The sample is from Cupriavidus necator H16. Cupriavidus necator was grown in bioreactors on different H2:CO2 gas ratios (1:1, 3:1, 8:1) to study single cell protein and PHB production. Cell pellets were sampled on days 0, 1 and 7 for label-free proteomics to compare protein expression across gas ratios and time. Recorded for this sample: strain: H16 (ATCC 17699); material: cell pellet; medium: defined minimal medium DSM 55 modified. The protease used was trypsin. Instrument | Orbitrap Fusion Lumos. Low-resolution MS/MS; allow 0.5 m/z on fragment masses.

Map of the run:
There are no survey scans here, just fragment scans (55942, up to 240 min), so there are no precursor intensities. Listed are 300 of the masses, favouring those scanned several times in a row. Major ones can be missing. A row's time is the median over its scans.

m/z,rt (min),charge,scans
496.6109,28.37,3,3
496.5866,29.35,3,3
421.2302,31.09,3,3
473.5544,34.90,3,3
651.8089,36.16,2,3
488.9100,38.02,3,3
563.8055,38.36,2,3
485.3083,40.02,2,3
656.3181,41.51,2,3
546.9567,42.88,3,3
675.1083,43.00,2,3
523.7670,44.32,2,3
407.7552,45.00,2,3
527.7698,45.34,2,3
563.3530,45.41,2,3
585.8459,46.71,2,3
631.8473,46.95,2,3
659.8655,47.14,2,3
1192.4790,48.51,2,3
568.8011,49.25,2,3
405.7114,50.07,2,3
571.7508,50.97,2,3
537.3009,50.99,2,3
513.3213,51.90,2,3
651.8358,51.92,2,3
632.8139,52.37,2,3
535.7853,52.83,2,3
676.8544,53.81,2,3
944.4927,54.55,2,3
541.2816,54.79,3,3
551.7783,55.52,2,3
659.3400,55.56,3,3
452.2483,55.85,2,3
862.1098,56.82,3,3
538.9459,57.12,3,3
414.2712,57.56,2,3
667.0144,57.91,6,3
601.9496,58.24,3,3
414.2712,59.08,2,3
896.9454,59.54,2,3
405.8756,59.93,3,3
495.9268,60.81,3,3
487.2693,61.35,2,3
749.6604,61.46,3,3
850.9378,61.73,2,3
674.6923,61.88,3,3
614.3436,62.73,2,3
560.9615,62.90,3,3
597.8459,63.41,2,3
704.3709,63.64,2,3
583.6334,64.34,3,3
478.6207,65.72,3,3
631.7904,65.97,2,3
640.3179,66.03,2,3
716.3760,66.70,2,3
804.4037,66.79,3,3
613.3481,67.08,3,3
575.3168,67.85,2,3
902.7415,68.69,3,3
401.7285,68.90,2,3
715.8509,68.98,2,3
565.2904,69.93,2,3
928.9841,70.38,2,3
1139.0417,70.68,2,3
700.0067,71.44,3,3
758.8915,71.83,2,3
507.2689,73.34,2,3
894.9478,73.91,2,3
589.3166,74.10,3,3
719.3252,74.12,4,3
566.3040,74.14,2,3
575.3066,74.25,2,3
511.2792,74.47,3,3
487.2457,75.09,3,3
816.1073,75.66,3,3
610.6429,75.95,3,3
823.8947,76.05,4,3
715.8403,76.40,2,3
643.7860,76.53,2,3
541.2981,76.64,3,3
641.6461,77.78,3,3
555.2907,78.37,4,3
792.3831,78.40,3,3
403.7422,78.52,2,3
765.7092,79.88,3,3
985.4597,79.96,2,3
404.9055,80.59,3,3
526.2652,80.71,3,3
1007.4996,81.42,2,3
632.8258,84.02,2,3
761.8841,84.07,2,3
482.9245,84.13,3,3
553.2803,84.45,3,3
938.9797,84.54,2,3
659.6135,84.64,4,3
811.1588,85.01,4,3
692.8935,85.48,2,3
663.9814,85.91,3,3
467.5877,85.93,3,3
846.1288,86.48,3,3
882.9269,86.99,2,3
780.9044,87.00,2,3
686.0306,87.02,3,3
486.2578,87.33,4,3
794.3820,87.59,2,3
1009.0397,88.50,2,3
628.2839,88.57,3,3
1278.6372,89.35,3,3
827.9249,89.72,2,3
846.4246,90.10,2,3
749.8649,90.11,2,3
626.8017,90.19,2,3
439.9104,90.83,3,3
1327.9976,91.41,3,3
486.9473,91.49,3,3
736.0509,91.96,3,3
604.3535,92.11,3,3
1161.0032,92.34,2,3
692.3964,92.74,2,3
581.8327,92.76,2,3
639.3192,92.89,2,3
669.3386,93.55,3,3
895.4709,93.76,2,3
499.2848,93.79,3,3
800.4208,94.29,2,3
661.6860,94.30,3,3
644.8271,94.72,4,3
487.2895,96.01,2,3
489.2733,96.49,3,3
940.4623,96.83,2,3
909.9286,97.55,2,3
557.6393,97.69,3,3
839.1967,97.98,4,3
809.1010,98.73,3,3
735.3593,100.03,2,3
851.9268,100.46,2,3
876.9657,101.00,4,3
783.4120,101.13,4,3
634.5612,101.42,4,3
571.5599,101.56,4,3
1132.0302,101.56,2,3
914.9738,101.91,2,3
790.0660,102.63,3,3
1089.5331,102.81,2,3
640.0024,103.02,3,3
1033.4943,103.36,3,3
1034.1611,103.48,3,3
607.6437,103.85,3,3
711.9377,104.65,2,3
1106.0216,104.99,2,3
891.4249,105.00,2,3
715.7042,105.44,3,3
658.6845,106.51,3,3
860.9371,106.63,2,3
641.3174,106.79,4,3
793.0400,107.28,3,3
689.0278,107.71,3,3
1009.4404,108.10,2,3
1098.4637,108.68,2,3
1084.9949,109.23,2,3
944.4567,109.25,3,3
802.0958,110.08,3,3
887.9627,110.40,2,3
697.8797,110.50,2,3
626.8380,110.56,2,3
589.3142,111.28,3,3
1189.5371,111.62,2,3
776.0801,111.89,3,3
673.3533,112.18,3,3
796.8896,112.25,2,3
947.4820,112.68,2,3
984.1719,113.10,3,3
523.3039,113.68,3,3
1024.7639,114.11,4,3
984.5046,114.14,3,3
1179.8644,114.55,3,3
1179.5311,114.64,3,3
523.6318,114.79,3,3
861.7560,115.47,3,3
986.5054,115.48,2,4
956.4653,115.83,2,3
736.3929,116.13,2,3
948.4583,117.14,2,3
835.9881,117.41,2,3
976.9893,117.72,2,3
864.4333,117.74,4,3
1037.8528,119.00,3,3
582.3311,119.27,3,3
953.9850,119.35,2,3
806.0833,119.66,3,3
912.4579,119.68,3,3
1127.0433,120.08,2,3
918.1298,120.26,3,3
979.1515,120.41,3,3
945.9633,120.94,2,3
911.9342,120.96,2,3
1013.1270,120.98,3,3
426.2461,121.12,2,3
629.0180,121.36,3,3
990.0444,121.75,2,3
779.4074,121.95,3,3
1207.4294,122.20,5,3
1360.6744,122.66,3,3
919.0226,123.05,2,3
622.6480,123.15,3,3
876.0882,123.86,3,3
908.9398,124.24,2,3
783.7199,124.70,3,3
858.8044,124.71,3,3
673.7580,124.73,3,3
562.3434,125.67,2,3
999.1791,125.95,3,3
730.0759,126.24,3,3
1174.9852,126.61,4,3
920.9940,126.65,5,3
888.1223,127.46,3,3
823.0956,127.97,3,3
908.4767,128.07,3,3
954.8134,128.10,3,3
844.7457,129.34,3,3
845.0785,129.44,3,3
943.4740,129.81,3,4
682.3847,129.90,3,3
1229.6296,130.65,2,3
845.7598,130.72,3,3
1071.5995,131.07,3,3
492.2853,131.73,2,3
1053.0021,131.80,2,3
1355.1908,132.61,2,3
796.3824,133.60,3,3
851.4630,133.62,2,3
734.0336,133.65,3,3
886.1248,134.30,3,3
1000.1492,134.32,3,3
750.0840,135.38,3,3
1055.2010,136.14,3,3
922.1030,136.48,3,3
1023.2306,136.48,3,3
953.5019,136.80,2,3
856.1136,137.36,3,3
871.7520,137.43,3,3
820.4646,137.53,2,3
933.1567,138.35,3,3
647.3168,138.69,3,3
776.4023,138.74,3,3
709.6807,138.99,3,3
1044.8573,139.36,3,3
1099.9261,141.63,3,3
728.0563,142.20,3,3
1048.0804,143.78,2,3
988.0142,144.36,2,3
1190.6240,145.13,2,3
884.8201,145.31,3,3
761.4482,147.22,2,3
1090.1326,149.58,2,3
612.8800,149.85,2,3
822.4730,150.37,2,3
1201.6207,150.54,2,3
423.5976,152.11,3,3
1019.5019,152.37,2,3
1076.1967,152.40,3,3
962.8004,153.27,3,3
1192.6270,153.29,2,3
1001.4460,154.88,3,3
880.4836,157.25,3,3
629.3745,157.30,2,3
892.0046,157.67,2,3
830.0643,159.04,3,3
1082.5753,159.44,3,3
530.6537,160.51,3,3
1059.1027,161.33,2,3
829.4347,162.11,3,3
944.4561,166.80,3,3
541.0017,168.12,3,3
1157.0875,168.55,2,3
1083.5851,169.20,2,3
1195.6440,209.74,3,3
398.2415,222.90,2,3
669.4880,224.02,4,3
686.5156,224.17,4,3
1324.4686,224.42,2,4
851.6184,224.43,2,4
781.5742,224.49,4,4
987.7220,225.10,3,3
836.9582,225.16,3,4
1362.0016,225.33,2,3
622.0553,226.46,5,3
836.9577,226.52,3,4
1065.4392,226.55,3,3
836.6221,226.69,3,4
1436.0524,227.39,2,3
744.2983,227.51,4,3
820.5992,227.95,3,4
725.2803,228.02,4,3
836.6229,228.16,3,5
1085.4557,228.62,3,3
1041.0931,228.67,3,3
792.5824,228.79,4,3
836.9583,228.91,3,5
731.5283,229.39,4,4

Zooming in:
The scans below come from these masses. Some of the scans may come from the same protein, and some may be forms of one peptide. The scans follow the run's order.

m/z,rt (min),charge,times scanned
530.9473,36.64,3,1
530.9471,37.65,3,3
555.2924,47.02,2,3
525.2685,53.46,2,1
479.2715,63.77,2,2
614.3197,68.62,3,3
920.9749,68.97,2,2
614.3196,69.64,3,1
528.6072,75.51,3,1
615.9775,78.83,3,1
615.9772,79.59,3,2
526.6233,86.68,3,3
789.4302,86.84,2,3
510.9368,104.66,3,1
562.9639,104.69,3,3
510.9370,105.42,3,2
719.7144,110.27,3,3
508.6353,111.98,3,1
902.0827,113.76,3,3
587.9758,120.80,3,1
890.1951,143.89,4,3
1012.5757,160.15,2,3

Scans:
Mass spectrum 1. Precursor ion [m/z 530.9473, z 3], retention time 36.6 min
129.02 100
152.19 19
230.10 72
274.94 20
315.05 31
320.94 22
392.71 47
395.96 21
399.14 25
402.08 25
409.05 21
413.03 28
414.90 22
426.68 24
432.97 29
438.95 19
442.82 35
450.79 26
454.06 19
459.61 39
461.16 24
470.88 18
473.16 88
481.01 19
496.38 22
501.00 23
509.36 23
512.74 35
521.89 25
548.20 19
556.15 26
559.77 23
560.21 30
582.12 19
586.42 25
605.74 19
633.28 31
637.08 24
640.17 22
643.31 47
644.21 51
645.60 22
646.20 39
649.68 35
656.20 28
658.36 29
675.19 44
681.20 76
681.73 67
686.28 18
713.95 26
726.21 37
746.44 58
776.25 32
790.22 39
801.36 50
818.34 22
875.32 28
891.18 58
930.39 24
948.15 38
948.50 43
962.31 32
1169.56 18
Match: TKADQEKM(ox)GIALNR 99%
Protein: Elongation factor G (fusA, Q0K611)
Marked peaks: 402.08 y3 | 473.16 y4 | 643.31 y6 | 790.22 y7 | 395.96 y7(2+) | 459.61 y8(2+) | 646.20 y11(2+) | 681.20 y12(2+) | 230.10 b2 | 801.36 b7 | 948.50 b8 | 560.21 b10(2+) | 399.14 b4-17 | 656.20 b6-17 | 930.39 b8-18 | 586.42 y5 or b11-18(2+)

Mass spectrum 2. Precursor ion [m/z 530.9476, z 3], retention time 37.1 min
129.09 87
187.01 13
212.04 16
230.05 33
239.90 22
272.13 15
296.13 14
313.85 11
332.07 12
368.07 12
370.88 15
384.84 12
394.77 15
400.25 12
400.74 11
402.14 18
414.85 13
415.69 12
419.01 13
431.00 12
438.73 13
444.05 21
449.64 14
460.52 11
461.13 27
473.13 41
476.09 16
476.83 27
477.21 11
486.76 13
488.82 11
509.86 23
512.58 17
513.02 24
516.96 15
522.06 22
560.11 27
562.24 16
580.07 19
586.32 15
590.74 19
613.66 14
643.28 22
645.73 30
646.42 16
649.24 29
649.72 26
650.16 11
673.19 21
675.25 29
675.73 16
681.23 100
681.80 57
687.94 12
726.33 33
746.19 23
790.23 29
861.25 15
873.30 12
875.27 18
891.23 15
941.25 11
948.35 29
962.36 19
The same precursor as scan 1. Shared peaks include that scan's b2, b8, y3, y4, y6, y7, y11(2+) and y12(2+).
Match: TKADQEKM(ox)GIALNR 99%
Protein: Elongation factor G (fusA, Q0K611)
Marked peaks: 402.14 y3 | 473.13 y4 | 643.28 y6 | 790.23 y7 | 645.73 y11(2+) | 681.23 y12(2+) | 230.05 b2 | 673.19 b6 | 948.35 b8 | 212.04 b2-18 | 586.32 y5 or b11-18(2+)

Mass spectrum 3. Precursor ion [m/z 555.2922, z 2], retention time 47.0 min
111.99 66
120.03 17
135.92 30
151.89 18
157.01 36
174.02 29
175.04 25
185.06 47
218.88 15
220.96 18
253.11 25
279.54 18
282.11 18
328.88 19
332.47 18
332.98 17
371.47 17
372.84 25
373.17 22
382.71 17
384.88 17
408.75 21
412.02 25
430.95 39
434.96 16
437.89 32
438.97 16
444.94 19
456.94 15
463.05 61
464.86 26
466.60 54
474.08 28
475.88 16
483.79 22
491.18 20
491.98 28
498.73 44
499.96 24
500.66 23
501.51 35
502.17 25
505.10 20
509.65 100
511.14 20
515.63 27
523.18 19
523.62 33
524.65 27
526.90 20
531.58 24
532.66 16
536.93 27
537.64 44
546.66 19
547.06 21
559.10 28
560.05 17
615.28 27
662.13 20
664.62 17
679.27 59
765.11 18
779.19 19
Match: LAFVNKM(ox)DR 30%; or IAFVNKM(ox)DR 15%
The sequence fits with Ile and with Leu.
Protein: Elongation factor G (fusA, Q0K611), if the peptide is right
Marked peaks under the best match: 679.27 y5 | 463.05 y7(2+) | 498.73 y8(2+) | 185.06 b2 | 157.01 a2 or y1-18 | 120.03 Imm-F

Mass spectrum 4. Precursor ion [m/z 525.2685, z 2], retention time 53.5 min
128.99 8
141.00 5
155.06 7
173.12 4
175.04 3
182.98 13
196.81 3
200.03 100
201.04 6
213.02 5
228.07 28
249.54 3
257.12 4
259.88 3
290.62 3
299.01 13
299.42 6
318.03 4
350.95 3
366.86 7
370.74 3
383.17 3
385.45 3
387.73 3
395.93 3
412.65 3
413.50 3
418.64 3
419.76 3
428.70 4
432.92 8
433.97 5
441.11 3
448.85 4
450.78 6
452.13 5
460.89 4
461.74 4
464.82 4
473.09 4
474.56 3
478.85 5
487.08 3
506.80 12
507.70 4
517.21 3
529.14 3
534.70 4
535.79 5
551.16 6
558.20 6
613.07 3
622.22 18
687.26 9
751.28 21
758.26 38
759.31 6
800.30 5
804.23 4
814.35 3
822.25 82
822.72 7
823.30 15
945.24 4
Match: NIAEAVM(ox)SAK 99%
Protein: Elongation factor G (fusA, Q0K611)
Marked peaks: 452.13 y4 | 551.16 y5 | 622.22 y6 | 751.28 y7 | 822.25 y8 | 228.07 b2 | 299.01 b3 | 128.99 y1-18 | 814.35 b8-18 | 200.03 a2

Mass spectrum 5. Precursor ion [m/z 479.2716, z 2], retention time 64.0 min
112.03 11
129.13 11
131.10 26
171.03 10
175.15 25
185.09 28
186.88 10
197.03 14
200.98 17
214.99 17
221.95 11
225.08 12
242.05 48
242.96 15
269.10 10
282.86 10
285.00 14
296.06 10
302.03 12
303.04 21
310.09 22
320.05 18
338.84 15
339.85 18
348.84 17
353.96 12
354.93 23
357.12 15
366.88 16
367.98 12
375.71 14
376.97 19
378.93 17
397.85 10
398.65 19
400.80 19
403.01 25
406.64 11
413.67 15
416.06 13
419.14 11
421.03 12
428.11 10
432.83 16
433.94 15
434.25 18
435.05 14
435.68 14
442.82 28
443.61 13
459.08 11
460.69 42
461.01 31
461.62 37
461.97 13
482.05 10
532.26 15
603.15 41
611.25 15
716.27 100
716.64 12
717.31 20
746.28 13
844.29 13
Match: LQLAEVER 90%
Protein: Bifunctional protein GlmU (glmU, Q0KF07)
Marked peaks: 175.15 y1 | 403.01 y3 | 532.26 y4 | 603.15 y5 | 716.27 y6 | 844.29 y7 | 242.05 b2 | 354.93 b3 | 225.08 b2-17

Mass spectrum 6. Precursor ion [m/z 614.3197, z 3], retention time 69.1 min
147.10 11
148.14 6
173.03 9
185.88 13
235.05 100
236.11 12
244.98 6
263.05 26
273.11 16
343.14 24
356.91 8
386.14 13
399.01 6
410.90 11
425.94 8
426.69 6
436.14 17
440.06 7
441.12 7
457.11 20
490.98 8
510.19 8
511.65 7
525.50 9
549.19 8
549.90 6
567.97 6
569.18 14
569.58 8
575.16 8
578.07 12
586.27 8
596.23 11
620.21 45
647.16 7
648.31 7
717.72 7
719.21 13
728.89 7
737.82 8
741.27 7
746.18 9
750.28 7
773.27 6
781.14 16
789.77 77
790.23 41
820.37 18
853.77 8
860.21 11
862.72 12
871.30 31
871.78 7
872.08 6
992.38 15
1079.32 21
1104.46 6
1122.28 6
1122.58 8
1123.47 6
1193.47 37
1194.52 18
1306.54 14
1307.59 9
Match: VYSGKINSGDTVYNPVK 99%
Protein: Elongation factor G (fusA, Q0K611)
Marked peaks: 147.10 y1 | 343.14 y3 | 457.11 y4 | 620.21 y5 | 719.21 y6 | 820.37 y7 | 410.90 y7(2+) | 992.38 y9 | 1079.32 y10 | 1193.47 y11 | 1306.54 y12 | 717.72 y13(2+) | 746.18 y14(2+) | 789.77 y15(2+) | 871.30 y16(2+) | 263.05 b2 | 648.31 b6 | 511.65 b10(2+) | 1122.58 b11 | 750.28 b14(2+) | 440.06 y4-17 | 244.98 b2-18 | 1104.46 b11-18 | 235.05 a2 | 737.82 y14-17(2+) or y14-18(2+) | 1123.47 b11 M+1 | 1194.52 y11 M+1 | 1307.59 y12 M+1

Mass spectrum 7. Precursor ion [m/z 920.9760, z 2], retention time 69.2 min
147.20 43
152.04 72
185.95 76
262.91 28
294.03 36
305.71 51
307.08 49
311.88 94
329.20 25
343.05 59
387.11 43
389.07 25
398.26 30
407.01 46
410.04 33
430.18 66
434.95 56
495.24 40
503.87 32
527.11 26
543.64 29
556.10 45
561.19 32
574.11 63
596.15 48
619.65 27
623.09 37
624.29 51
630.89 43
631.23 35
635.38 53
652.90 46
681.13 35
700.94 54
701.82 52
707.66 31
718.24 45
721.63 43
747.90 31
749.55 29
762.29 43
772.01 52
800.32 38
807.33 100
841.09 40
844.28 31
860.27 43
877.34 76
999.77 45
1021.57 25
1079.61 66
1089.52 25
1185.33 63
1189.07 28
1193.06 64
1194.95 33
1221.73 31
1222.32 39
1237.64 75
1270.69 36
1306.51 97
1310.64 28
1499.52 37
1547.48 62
Same neutral mass as scan 6, in a different charge state and at about the same time. The peaks in common include that scan's b2, y1, y3, y10 and y12.
Match: VYSGKINSGDTVYNPVK 90%
Protein: Elongation factor G (fusA, Q0K611)
Marked peaks: 147.20 y1 | 343.05 y3 | 1079.61 y10 | 1306.51 y12 | 262.91 b2 | 407.01 b4 | 762.29 b7 | 1021.57 b10 | 749.55 b14(2+) | 389.07 b4-18 | 631.23 b6-17

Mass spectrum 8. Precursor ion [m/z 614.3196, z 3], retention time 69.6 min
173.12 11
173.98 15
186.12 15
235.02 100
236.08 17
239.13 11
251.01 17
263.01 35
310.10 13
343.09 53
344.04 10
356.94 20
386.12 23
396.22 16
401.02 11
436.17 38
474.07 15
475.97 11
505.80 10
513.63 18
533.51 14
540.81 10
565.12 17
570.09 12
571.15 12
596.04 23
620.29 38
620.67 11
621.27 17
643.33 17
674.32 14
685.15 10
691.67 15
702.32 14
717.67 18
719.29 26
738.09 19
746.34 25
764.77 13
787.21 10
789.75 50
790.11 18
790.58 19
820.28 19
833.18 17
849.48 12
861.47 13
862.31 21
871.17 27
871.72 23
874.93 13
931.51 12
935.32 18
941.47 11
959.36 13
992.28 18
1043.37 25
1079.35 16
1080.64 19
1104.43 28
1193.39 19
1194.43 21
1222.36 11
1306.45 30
The same precursor as scan 6. Recurring here: scan 6's y9, y10, y11, y12, y13(2+), y14(2+), y15(2+) and y16(2+).
Match: VYSGKINSGDTVYNPVK 99%
Protein: Elongation factor G (fusA, Q0K611)
Marked peaks: 343.09 y3 | 620.29 y5 | 719.29 y6 | 820.28 y7 | 935.32 y8 | 992.28 y9 | 1079.35 y10 | 1193.39 y11 | 1306.45 y12 | 717.67 y13(2+) | 746.34 y14(2+) | 789.75 y15(2+) | 871.17 y16(2+) | 263.01 b2 | 1104.43 b11-18 | 235.02 a2

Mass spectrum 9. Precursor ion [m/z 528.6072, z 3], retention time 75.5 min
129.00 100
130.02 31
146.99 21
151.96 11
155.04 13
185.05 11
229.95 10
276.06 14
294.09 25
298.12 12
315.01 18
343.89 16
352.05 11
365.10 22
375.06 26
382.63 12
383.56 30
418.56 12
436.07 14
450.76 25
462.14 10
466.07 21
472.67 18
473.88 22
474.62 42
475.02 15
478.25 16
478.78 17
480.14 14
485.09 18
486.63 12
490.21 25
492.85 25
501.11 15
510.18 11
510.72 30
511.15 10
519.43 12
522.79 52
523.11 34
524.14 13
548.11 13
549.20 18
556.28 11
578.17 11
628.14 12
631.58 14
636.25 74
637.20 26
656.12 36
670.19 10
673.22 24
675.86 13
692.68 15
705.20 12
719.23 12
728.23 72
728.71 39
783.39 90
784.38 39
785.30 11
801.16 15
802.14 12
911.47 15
Match: KADDNEKFSALAFK 99%
Protein: Elongation factor G (fusA, Q0K611)
Marked peaks: 146.99 y1 | 294.09 y2 | 365.10 y3 | 478.25 y4 | 549.20 y5 | 636.25 y6 | 783.39 y7 | 911.47 y8 | 692.68 y12(2+) | 728.23 y13(2+) | 315.01 b3 | 673.22 b6 | 474.62 b8(2+) | 129.00 y1-18 | 276.06 y2-18 | 656.12 b6-17 | 719.23 b13(2+) or y13-18(2+) | 522.79 parent-18(3+) | 637.20 y6 M+1 | 784.38 y7 M+1

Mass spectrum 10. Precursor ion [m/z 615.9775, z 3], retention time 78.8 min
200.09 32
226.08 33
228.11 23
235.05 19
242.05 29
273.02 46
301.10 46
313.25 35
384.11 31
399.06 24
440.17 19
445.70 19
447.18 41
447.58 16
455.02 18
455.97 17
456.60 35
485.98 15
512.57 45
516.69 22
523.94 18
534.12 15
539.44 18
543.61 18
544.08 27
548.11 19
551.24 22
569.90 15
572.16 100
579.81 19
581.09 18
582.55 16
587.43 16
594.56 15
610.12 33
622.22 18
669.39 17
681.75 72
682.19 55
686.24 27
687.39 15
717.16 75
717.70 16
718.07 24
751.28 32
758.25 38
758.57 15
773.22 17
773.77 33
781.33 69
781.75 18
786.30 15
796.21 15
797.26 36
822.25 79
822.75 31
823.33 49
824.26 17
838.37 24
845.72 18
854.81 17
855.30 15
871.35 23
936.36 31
Compared with scan 4, the neutral mass is about 796.39 Da heavier. Shared peaks include that scan's y5, y6, y7 and y8.
Match: HYAEAPKNIAEAVM(ox)SAK 99%
Protein: Elongation factor G (fusA, Q0K611)
Marked peaks: 551.24 y5 | 622.22 y6 | 751.28 y7 | 822.25 y8 | 773.77 y15(2+) | 854.81 y16(2+) | 301.10 b2 | 572.16 b5 | 669.39 b6 | 797.26 b7 | 399.06 b7(2+) | 456.60 b8(2+) | 512.57 b9(2+) | 548.11 b10(2+) | 200.09 y2-18 | 539.44 b10-18(2+) | 273.02 a2 | 610.12 parent-18(3+)

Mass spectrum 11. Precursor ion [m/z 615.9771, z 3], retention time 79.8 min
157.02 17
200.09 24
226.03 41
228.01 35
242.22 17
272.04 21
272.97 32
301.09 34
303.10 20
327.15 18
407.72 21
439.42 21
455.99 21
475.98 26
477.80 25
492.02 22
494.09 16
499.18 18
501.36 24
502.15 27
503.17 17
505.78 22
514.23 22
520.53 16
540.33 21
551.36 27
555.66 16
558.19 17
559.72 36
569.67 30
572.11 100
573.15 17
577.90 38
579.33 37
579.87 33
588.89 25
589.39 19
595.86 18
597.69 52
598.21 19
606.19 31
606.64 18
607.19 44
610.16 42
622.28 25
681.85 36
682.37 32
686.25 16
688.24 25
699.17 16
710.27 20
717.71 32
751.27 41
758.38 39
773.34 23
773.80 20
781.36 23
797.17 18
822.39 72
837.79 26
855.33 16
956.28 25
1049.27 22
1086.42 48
Same precursor as scan 10. The peaks in common include that scan's b2, b5, b7, y5, y6, y7, y8 and y15(2+).
Match: HYAEAPKNIAEAVM(ox)SAK 99%
Protein: Elongation factor G (fusA, Q0K611)
Marked peaks: 551.36 y5 | 622.28 y6 | 751.27 y7 | 822.39 y8 | 589.39 y11(2+) | 773.34 y15(2+) | 855.33 y16(2+) | 301.09 b2 | 501.36 b4 | 572.11 b5 | 797.17 b7 | 200.09 y2-18 | 272.97 a2 | 610.16 parent-18(3+) | 573.15 b5 M+1

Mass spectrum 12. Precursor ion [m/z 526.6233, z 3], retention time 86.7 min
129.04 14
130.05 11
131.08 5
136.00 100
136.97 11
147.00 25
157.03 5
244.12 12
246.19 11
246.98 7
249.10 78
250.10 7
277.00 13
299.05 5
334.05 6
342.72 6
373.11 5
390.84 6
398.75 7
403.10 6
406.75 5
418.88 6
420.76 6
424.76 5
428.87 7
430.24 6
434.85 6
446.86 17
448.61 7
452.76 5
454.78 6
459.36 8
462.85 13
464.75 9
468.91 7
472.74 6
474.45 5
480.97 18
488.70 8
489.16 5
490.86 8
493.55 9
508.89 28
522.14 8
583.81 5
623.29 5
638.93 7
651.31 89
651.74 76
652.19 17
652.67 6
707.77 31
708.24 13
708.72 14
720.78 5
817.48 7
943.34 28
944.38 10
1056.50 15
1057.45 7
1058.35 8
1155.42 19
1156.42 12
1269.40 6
Match: YLGGEELTRAEIVK 99%
Protein: Elongation factor G (fusA, Q0K611)
Marked peaks: 147.00 y1 | 246.19 y2 | 1058.35 y9 | 651.31 y12(2+) | 707.77 y13(2+) | 277.00 b2 | 334.05 b3 | 129.04 y1-18 | 249.10 a2 | 136.00 Imm-Y

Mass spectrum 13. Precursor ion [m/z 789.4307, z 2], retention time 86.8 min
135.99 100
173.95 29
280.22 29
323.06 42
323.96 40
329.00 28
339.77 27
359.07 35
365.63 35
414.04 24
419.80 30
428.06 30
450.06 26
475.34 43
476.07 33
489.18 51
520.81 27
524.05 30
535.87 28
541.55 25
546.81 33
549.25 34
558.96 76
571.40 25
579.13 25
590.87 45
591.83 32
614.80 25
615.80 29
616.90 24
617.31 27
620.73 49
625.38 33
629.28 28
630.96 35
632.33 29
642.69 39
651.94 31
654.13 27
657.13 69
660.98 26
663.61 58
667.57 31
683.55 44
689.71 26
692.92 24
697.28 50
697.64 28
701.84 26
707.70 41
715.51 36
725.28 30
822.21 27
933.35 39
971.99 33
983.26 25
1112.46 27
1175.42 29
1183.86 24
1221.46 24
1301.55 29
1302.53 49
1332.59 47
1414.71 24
Match: YLGGEELTRAEIVK 90%
Protein: Elongation factor G (fusA, Q0K611)
Marked peaks: 359.07 y3 | 715.51 y6 | 1301.55 y12 | 1414.71 y13 | 707.70 y13(2+) | 1332.59 b12 | 520.81 y9-18(2+)

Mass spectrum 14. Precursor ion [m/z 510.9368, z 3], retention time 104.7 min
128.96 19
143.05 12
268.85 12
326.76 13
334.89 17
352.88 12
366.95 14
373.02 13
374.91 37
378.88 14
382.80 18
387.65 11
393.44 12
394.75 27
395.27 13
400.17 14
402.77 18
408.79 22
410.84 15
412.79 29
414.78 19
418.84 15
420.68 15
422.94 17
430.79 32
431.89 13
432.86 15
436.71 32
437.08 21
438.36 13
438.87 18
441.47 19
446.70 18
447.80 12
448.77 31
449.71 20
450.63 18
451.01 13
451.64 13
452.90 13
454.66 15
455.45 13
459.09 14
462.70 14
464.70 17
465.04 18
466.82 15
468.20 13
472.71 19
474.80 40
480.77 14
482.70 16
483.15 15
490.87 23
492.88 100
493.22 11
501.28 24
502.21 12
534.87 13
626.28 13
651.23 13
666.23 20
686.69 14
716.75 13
Match: TGANFFKVYDQLK 90%
Protein: Elongation factor G (fusA, Q0K611)
Marked peaks: 666.23 y5

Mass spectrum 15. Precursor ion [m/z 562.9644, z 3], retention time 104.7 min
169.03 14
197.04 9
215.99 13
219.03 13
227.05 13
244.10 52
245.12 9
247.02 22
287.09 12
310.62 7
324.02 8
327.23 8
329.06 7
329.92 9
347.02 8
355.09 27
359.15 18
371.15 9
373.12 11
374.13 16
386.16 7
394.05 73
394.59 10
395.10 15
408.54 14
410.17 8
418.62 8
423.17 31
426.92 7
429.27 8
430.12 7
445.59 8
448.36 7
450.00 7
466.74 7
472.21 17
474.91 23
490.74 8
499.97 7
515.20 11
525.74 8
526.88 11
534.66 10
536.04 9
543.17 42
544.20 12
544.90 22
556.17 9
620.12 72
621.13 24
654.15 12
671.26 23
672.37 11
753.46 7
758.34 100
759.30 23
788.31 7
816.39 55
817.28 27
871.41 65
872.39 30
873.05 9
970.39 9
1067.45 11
Match: M(ox)VFPEPVISQAVEPK 99%
Protein: Elongation factor G (fusA, Q0K611)
Marked peaks: 244.10 y2 | 373.12 y3 | 472.21 y4 | 543.17 y5 | 671.26 y6 | 758.34 y7 | 871.41 y8 | 970.39 y9 | 1067.45 y10 | 247.02 b2 | 394.05 b3 | 620.12 b5 | 310.62 b5(2+) | 816.39 b7 | 408.54 b7(2+) | 227.05 y2-17 | 355.09 y3-18 | 219.03 a2 | 788.31 a7 | 544.20 y5 M+1 | 621.13 b5 M+1 | 672.37 y6 M+1 | 759.30 y7 M+1 | 817.28 b7 M+1 | 872.39 y8 M+1

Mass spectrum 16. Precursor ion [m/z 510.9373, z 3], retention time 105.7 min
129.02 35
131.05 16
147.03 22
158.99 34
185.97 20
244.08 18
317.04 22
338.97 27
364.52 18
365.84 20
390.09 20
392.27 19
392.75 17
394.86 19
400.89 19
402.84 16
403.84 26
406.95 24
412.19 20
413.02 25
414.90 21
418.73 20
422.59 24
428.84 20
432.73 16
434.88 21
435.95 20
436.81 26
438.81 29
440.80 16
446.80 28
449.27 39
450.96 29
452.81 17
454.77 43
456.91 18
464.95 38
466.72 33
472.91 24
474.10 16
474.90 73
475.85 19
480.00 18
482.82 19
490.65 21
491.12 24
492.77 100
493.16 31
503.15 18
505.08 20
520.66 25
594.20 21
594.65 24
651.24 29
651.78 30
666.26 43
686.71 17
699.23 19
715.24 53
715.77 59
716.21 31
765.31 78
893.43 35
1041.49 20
Match: TGANFFKVYDQLK 99%
Protein: Elongation factor G (fusA, Q0K611)
Marked peaks: 147.03 y1 | 503.15 y4 | 666.26 y5 | 765.31 y6 | 893.43 y7 | 520.66 y8(2+) | 594.65 y9(2+) | 651.78 y10(2+) | 686.71 y11(2+) | 715.77 y12(2+) | 158.99 b2 | 491.12 b5 | 129.02 y1-18 | 131.05 a2 | 505.08 parent-18(3+)

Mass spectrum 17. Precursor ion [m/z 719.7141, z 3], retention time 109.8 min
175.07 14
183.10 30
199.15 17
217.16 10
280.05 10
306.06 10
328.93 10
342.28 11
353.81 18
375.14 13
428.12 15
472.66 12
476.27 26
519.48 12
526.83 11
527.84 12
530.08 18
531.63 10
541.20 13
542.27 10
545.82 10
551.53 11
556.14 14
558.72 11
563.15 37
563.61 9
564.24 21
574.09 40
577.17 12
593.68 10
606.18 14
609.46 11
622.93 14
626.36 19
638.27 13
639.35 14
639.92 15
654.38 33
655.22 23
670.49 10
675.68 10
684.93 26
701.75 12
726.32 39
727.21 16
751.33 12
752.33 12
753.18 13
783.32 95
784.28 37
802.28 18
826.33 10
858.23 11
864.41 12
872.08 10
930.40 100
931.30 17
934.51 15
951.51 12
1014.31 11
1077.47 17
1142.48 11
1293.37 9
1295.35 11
Match: IIKAEVPLSEM(ox)FGYSTSLR 99%
Protein: Elongation factor G (fusA, Q0K611)
Marked peaks: 175.07 y1 | 375.14 y3 | 476.27 y4 | 563.15 y5 | 726.32 y6 | 783.32 y7 | 930.40 y8 | 1077.47 y9 | 654.38 b6 | 751.33 b7 | 864.41 b8 | 951.51 b9 | 199.15 a2 | 626.36 a6 | 727.21 y6 M+1 | 784.28 y7 M+1 | 931.30 y8 M+1

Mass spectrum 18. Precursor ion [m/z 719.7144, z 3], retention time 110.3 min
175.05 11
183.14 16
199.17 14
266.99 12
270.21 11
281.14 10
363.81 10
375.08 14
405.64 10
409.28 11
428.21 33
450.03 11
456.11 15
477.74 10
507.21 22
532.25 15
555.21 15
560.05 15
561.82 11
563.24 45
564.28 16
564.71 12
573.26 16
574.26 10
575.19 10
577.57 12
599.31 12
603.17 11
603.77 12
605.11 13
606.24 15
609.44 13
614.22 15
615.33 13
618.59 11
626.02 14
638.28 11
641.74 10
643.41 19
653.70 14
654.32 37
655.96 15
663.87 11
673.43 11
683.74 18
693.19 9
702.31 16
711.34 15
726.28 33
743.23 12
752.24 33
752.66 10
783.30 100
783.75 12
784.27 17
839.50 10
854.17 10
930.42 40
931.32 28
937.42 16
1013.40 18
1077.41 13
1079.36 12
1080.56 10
The same precursor as scan 17. Shared peaks include scan 17's b6, y1, y3, y5, y6, y7, y8 and y9.
Match: IIKAEVPLSEM(ox)FGYSTSLR 99%
Protein: Elongation factor G (fusA, Q0K611)
Marked peaks: 175.05 y1 | 375.08 y3 | 563.24 y5 | 726.28 y6 | 363.81 y6(2+) | 783.30 y7 | 930.42 y8 | 1077.41 y9 | 603.77 y10(2+) | 752.24 y13(2+) | 555.21 b5 | 654.32 b6 | 614.22 b11(2+) | 199.17 a2 | 564.28 y5 M+1 | 931.32 y8 M+1

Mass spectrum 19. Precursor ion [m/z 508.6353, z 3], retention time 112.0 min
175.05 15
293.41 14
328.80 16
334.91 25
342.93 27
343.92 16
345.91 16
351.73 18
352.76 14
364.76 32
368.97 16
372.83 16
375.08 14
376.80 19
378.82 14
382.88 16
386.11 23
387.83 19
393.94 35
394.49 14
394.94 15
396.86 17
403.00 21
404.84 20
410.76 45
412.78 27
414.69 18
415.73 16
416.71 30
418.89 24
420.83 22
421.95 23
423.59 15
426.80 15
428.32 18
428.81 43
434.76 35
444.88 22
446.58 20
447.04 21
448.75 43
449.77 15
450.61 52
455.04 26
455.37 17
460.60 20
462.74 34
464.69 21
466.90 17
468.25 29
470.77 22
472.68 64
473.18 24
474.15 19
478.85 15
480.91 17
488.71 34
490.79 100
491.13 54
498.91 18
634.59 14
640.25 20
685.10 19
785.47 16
Match: no peptide assigned

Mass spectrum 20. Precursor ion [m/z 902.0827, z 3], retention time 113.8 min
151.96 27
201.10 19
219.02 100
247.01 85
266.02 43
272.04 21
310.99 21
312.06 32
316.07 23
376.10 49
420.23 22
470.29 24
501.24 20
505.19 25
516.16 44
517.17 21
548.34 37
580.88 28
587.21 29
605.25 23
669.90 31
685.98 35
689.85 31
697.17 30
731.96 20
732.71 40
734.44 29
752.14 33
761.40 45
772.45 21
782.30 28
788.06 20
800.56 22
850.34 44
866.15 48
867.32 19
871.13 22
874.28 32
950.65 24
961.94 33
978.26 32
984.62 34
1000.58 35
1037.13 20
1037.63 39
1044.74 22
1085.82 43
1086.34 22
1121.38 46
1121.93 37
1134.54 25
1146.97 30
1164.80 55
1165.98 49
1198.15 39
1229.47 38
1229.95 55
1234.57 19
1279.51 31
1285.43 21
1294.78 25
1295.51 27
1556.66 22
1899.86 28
Match: M(ox)VESAAEASEELM(ox)EKYLGGEELTR 99%
Protein: Elongation factor G (fusA, Q0K611)
Marked peaks: 761.40 y7 | 874.28 y8 | 1037.63 y9 | 1294.78 y11 | 1899.86 y16 | 950.65 y16(2+) | 1086.34 y19(2+) | 1121.38 y20(2+) | 1164.80 y21(2+) | 1229.95 y22(2+) | 1279.51 y23(2+) | 247.01 b2 | 376.10 b3 | 605.25 b6 | 734.44 b7 | 501.24 y4-17 | 516.16 b5-18 | 587.21 b6-18 | 219.02 a2 | 517.17 b5-18 M+1

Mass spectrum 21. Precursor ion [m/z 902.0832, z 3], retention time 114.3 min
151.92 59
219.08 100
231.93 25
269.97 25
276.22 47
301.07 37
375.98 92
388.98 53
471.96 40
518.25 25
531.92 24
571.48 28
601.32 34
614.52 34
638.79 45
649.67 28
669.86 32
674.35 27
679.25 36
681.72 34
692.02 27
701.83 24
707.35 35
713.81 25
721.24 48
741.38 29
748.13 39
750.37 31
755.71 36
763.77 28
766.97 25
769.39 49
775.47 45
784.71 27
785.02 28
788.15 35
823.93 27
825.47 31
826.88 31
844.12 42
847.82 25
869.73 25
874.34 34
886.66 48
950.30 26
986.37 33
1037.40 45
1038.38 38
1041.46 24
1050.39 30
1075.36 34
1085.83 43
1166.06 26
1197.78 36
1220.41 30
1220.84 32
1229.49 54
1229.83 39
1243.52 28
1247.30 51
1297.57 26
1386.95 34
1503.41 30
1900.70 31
The same precursor as scan 20. The peaks in common include that scan's b3, y8, y9, y16(2+) and y22(2+).
Match: M(ox)VESAAEASEELM(ox)EKYLGGEELTR 99%
Protein: Elongation factor G (fusA, Q0K611)
Marked peaks: 276.22 y2 | 388.98 y3 | 518.25 y4 | 874.34 y8 | 1037.40 y9 | 721.24 y12(2+) | 950.30 y16(2+) | 986.37 y17(2+) | 1050.39 y18(2+) | 1085.83 y19(2+) | 748.13 y20(3+) | 1229.49 y22(2+) | 375.98 b3 | 231.93 b4(2+) | 1041.46 y18-18(2+) | 1220.41 y22-18(2+) | 825.47 b15-18(2+) | 219.08 a2

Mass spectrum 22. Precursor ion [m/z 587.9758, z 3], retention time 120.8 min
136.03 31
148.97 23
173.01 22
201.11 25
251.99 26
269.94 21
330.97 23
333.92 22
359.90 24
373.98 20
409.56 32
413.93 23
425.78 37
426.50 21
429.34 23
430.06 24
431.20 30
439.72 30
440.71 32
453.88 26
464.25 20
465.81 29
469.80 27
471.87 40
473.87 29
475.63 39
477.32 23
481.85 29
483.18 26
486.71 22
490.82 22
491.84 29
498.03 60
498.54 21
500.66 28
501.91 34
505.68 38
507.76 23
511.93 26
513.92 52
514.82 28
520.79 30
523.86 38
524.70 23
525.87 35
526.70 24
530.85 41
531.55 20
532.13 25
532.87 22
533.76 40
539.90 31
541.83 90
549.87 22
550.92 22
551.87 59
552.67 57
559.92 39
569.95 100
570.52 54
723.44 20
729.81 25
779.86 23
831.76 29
Match: no peptide assigned

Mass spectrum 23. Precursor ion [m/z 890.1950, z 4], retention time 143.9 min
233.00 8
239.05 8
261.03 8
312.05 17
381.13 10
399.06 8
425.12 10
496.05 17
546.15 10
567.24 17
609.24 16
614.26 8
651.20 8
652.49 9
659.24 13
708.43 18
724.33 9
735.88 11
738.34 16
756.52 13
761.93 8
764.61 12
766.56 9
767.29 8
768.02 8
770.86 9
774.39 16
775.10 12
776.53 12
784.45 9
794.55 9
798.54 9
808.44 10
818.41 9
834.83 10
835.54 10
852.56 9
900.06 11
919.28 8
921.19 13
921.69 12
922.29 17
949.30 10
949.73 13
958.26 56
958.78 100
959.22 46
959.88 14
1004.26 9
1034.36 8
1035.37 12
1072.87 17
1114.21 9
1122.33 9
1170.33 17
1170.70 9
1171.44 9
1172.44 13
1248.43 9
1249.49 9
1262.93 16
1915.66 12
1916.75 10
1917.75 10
Match: M(ox)LDAVIDFLPSPVDIPPVTGTDEDDSEKKLER 90%
Protein: Elongation factor G (fusA, Q0K611)
Marked peaks: 1004.26 y8 | 1248.43 y10 | 1915.66 y17 | 958.78 y17(2+) | 1072.87 y19(2+) | 1122.33 y20(2+) | 1170.33 y21(2+) | 1262.93 y23(2+) | 261.03 b2 | 546.15 b5 | 659.24 b6 | 774.39 b7 | 921.19 b8 | 1034.36 b9 | 919.28 b17(2+) | 399.06 y3-18 | 949.30 y17-18(2+) | 233.00 a2 | 1916.75 y17 M+1

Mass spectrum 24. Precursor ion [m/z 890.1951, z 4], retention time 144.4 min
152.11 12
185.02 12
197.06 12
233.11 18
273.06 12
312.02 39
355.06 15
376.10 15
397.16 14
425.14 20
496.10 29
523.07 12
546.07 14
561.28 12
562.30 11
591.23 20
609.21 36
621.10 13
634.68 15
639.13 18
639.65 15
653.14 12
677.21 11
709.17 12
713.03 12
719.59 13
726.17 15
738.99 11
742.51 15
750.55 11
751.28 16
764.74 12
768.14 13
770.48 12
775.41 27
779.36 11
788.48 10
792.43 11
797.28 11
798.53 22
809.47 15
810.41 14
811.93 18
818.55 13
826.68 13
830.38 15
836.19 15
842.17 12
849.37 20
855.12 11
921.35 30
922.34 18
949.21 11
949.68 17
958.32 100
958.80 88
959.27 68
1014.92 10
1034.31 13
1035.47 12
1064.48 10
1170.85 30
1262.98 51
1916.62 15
The same precursor as scan 23. The peaks in common include scan 23's b5, b8, y17(2+) and y23(2+).
Match: M(ox)LDAVIDFLPSPVDIPPVTGTDEDDSEKKLER 90%
Protein: Elongation factor G (fusA, Q0K611)
Marked peaks: 811.93 y14(2+) | 958.32 y17(2+) | 639.65 y17(3+) | 1014.92 y18(2+) | 677.21 y18(3+) | 1170.85 y21(2+) | 1262.98 y23(2+) | 842.17 y23(3+) | 376.10 b3 | 546.07 b5 | 921.35 b8 | 949.68 y17-18(2+) | 233.11 a2 | 922.34 b8 M+1

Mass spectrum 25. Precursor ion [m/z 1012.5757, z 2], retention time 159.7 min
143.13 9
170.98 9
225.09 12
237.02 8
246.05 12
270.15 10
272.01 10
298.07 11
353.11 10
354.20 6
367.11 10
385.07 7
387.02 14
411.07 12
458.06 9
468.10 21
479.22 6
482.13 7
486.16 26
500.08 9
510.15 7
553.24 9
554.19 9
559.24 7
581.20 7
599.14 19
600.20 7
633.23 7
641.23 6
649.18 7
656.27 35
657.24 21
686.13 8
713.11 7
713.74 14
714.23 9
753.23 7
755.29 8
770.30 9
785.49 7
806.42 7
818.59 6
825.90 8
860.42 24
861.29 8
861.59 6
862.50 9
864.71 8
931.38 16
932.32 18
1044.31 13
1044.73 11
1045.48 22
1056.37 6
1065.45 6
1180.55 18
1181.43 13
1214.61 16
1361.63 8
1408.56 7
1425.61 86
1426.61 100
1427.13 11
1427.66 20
Match: GIVDTLPNGILAGFPVVDVK 99%
Protein: Elongation factor G (fusA, Q0K611)
Marked peaks: 246.05 y2 | 559.24 y5 | 656.27 y6 | 860.42 y8 | 931.38 y9 | 1214.61 y12 | 1425.61 y14 | 713.74 y14(2+) | 770.30 y15(2+) | 170.98 b2 | 270.15 b3 | 385.07 b4 | 486.16 b5 | 599.14 b6 | 367.11 b4-18 | 468.10 b5-18 | 581.20 b6-18 | 143.13 a2 | 458.06 a5 | 1065.45 a11 | 600.20 b6 M+1 | 861.29 y8 M+1

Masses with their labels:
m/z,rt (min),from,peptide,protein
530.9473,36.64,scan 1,TKADQEKM(ox)GIALNR,fusA
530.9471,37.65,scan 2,TKADQEKM(ox)GIALNR,fusA
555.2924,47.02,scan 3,LAFVNKM(ox)DR (only a guess),"fusA, if the peptide is right"
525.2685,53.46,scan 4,NIAEAVM(ox)SAK,fusA
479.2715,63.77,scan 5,LQLAEVER,glmU
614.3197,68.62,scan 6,VYSGKINSGDTVYNPVK,fusA
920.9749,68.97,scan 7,VYSGKINSGDTVYNPVK,fusA
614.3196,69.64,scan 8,VYSGKINSGDTVYNPVK,fusA
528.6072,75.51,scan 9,KADDNEKFSALAFK,fusA
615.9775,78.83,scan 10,HYAEAPKNIAEAVM(ox)SAK,fusA
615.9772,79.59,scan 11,HYAEAPKNIAEAVM(ox)SAK,fusA
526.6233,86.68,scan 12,YLGGEELTRAEIVK,fusA
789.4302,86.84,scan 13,YLGGEELTRAEIVK,fusA
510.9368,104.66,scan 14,TGANFFKVYDQLK,fusA
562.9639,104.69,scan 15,M(ox)VFPEPVISQAVEPK,fusA
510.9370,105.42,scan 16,TGANFFKVYDQLK,fusA
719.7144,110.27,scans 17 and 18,IIKAEVPLSEM(ox)FGYSTSLR,fusA
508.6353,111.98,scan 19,unknown,-
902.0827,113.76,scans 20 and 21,M(ox)VESAAEASEELM(ox)EKYLGGEELTR,fusA
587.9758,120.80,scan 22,unknown,-
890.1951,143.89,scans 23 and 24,M(ox)LDAVIDFLPSPVDIPPVTGTDEDDSEKKLER,fusA
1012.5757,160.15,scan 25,GIVDTLPNGILAGFPVVDVK,fusA

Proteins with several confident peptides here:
- Scans 1, 2, 4, 6, 7, 8, 9, 10, 11, 12, 13, 14, 15, 16, 17, 18, 20, 21, 23, 24 and 25: 12 peptides of Elongation factor G (fusA, Q0K611). These scans cover residues 147-159, 222-250, 278-323, 338-354, 409-437, 553-572, 651-669 and 684-700 of its 702 residues. Scan 3 may belong here too.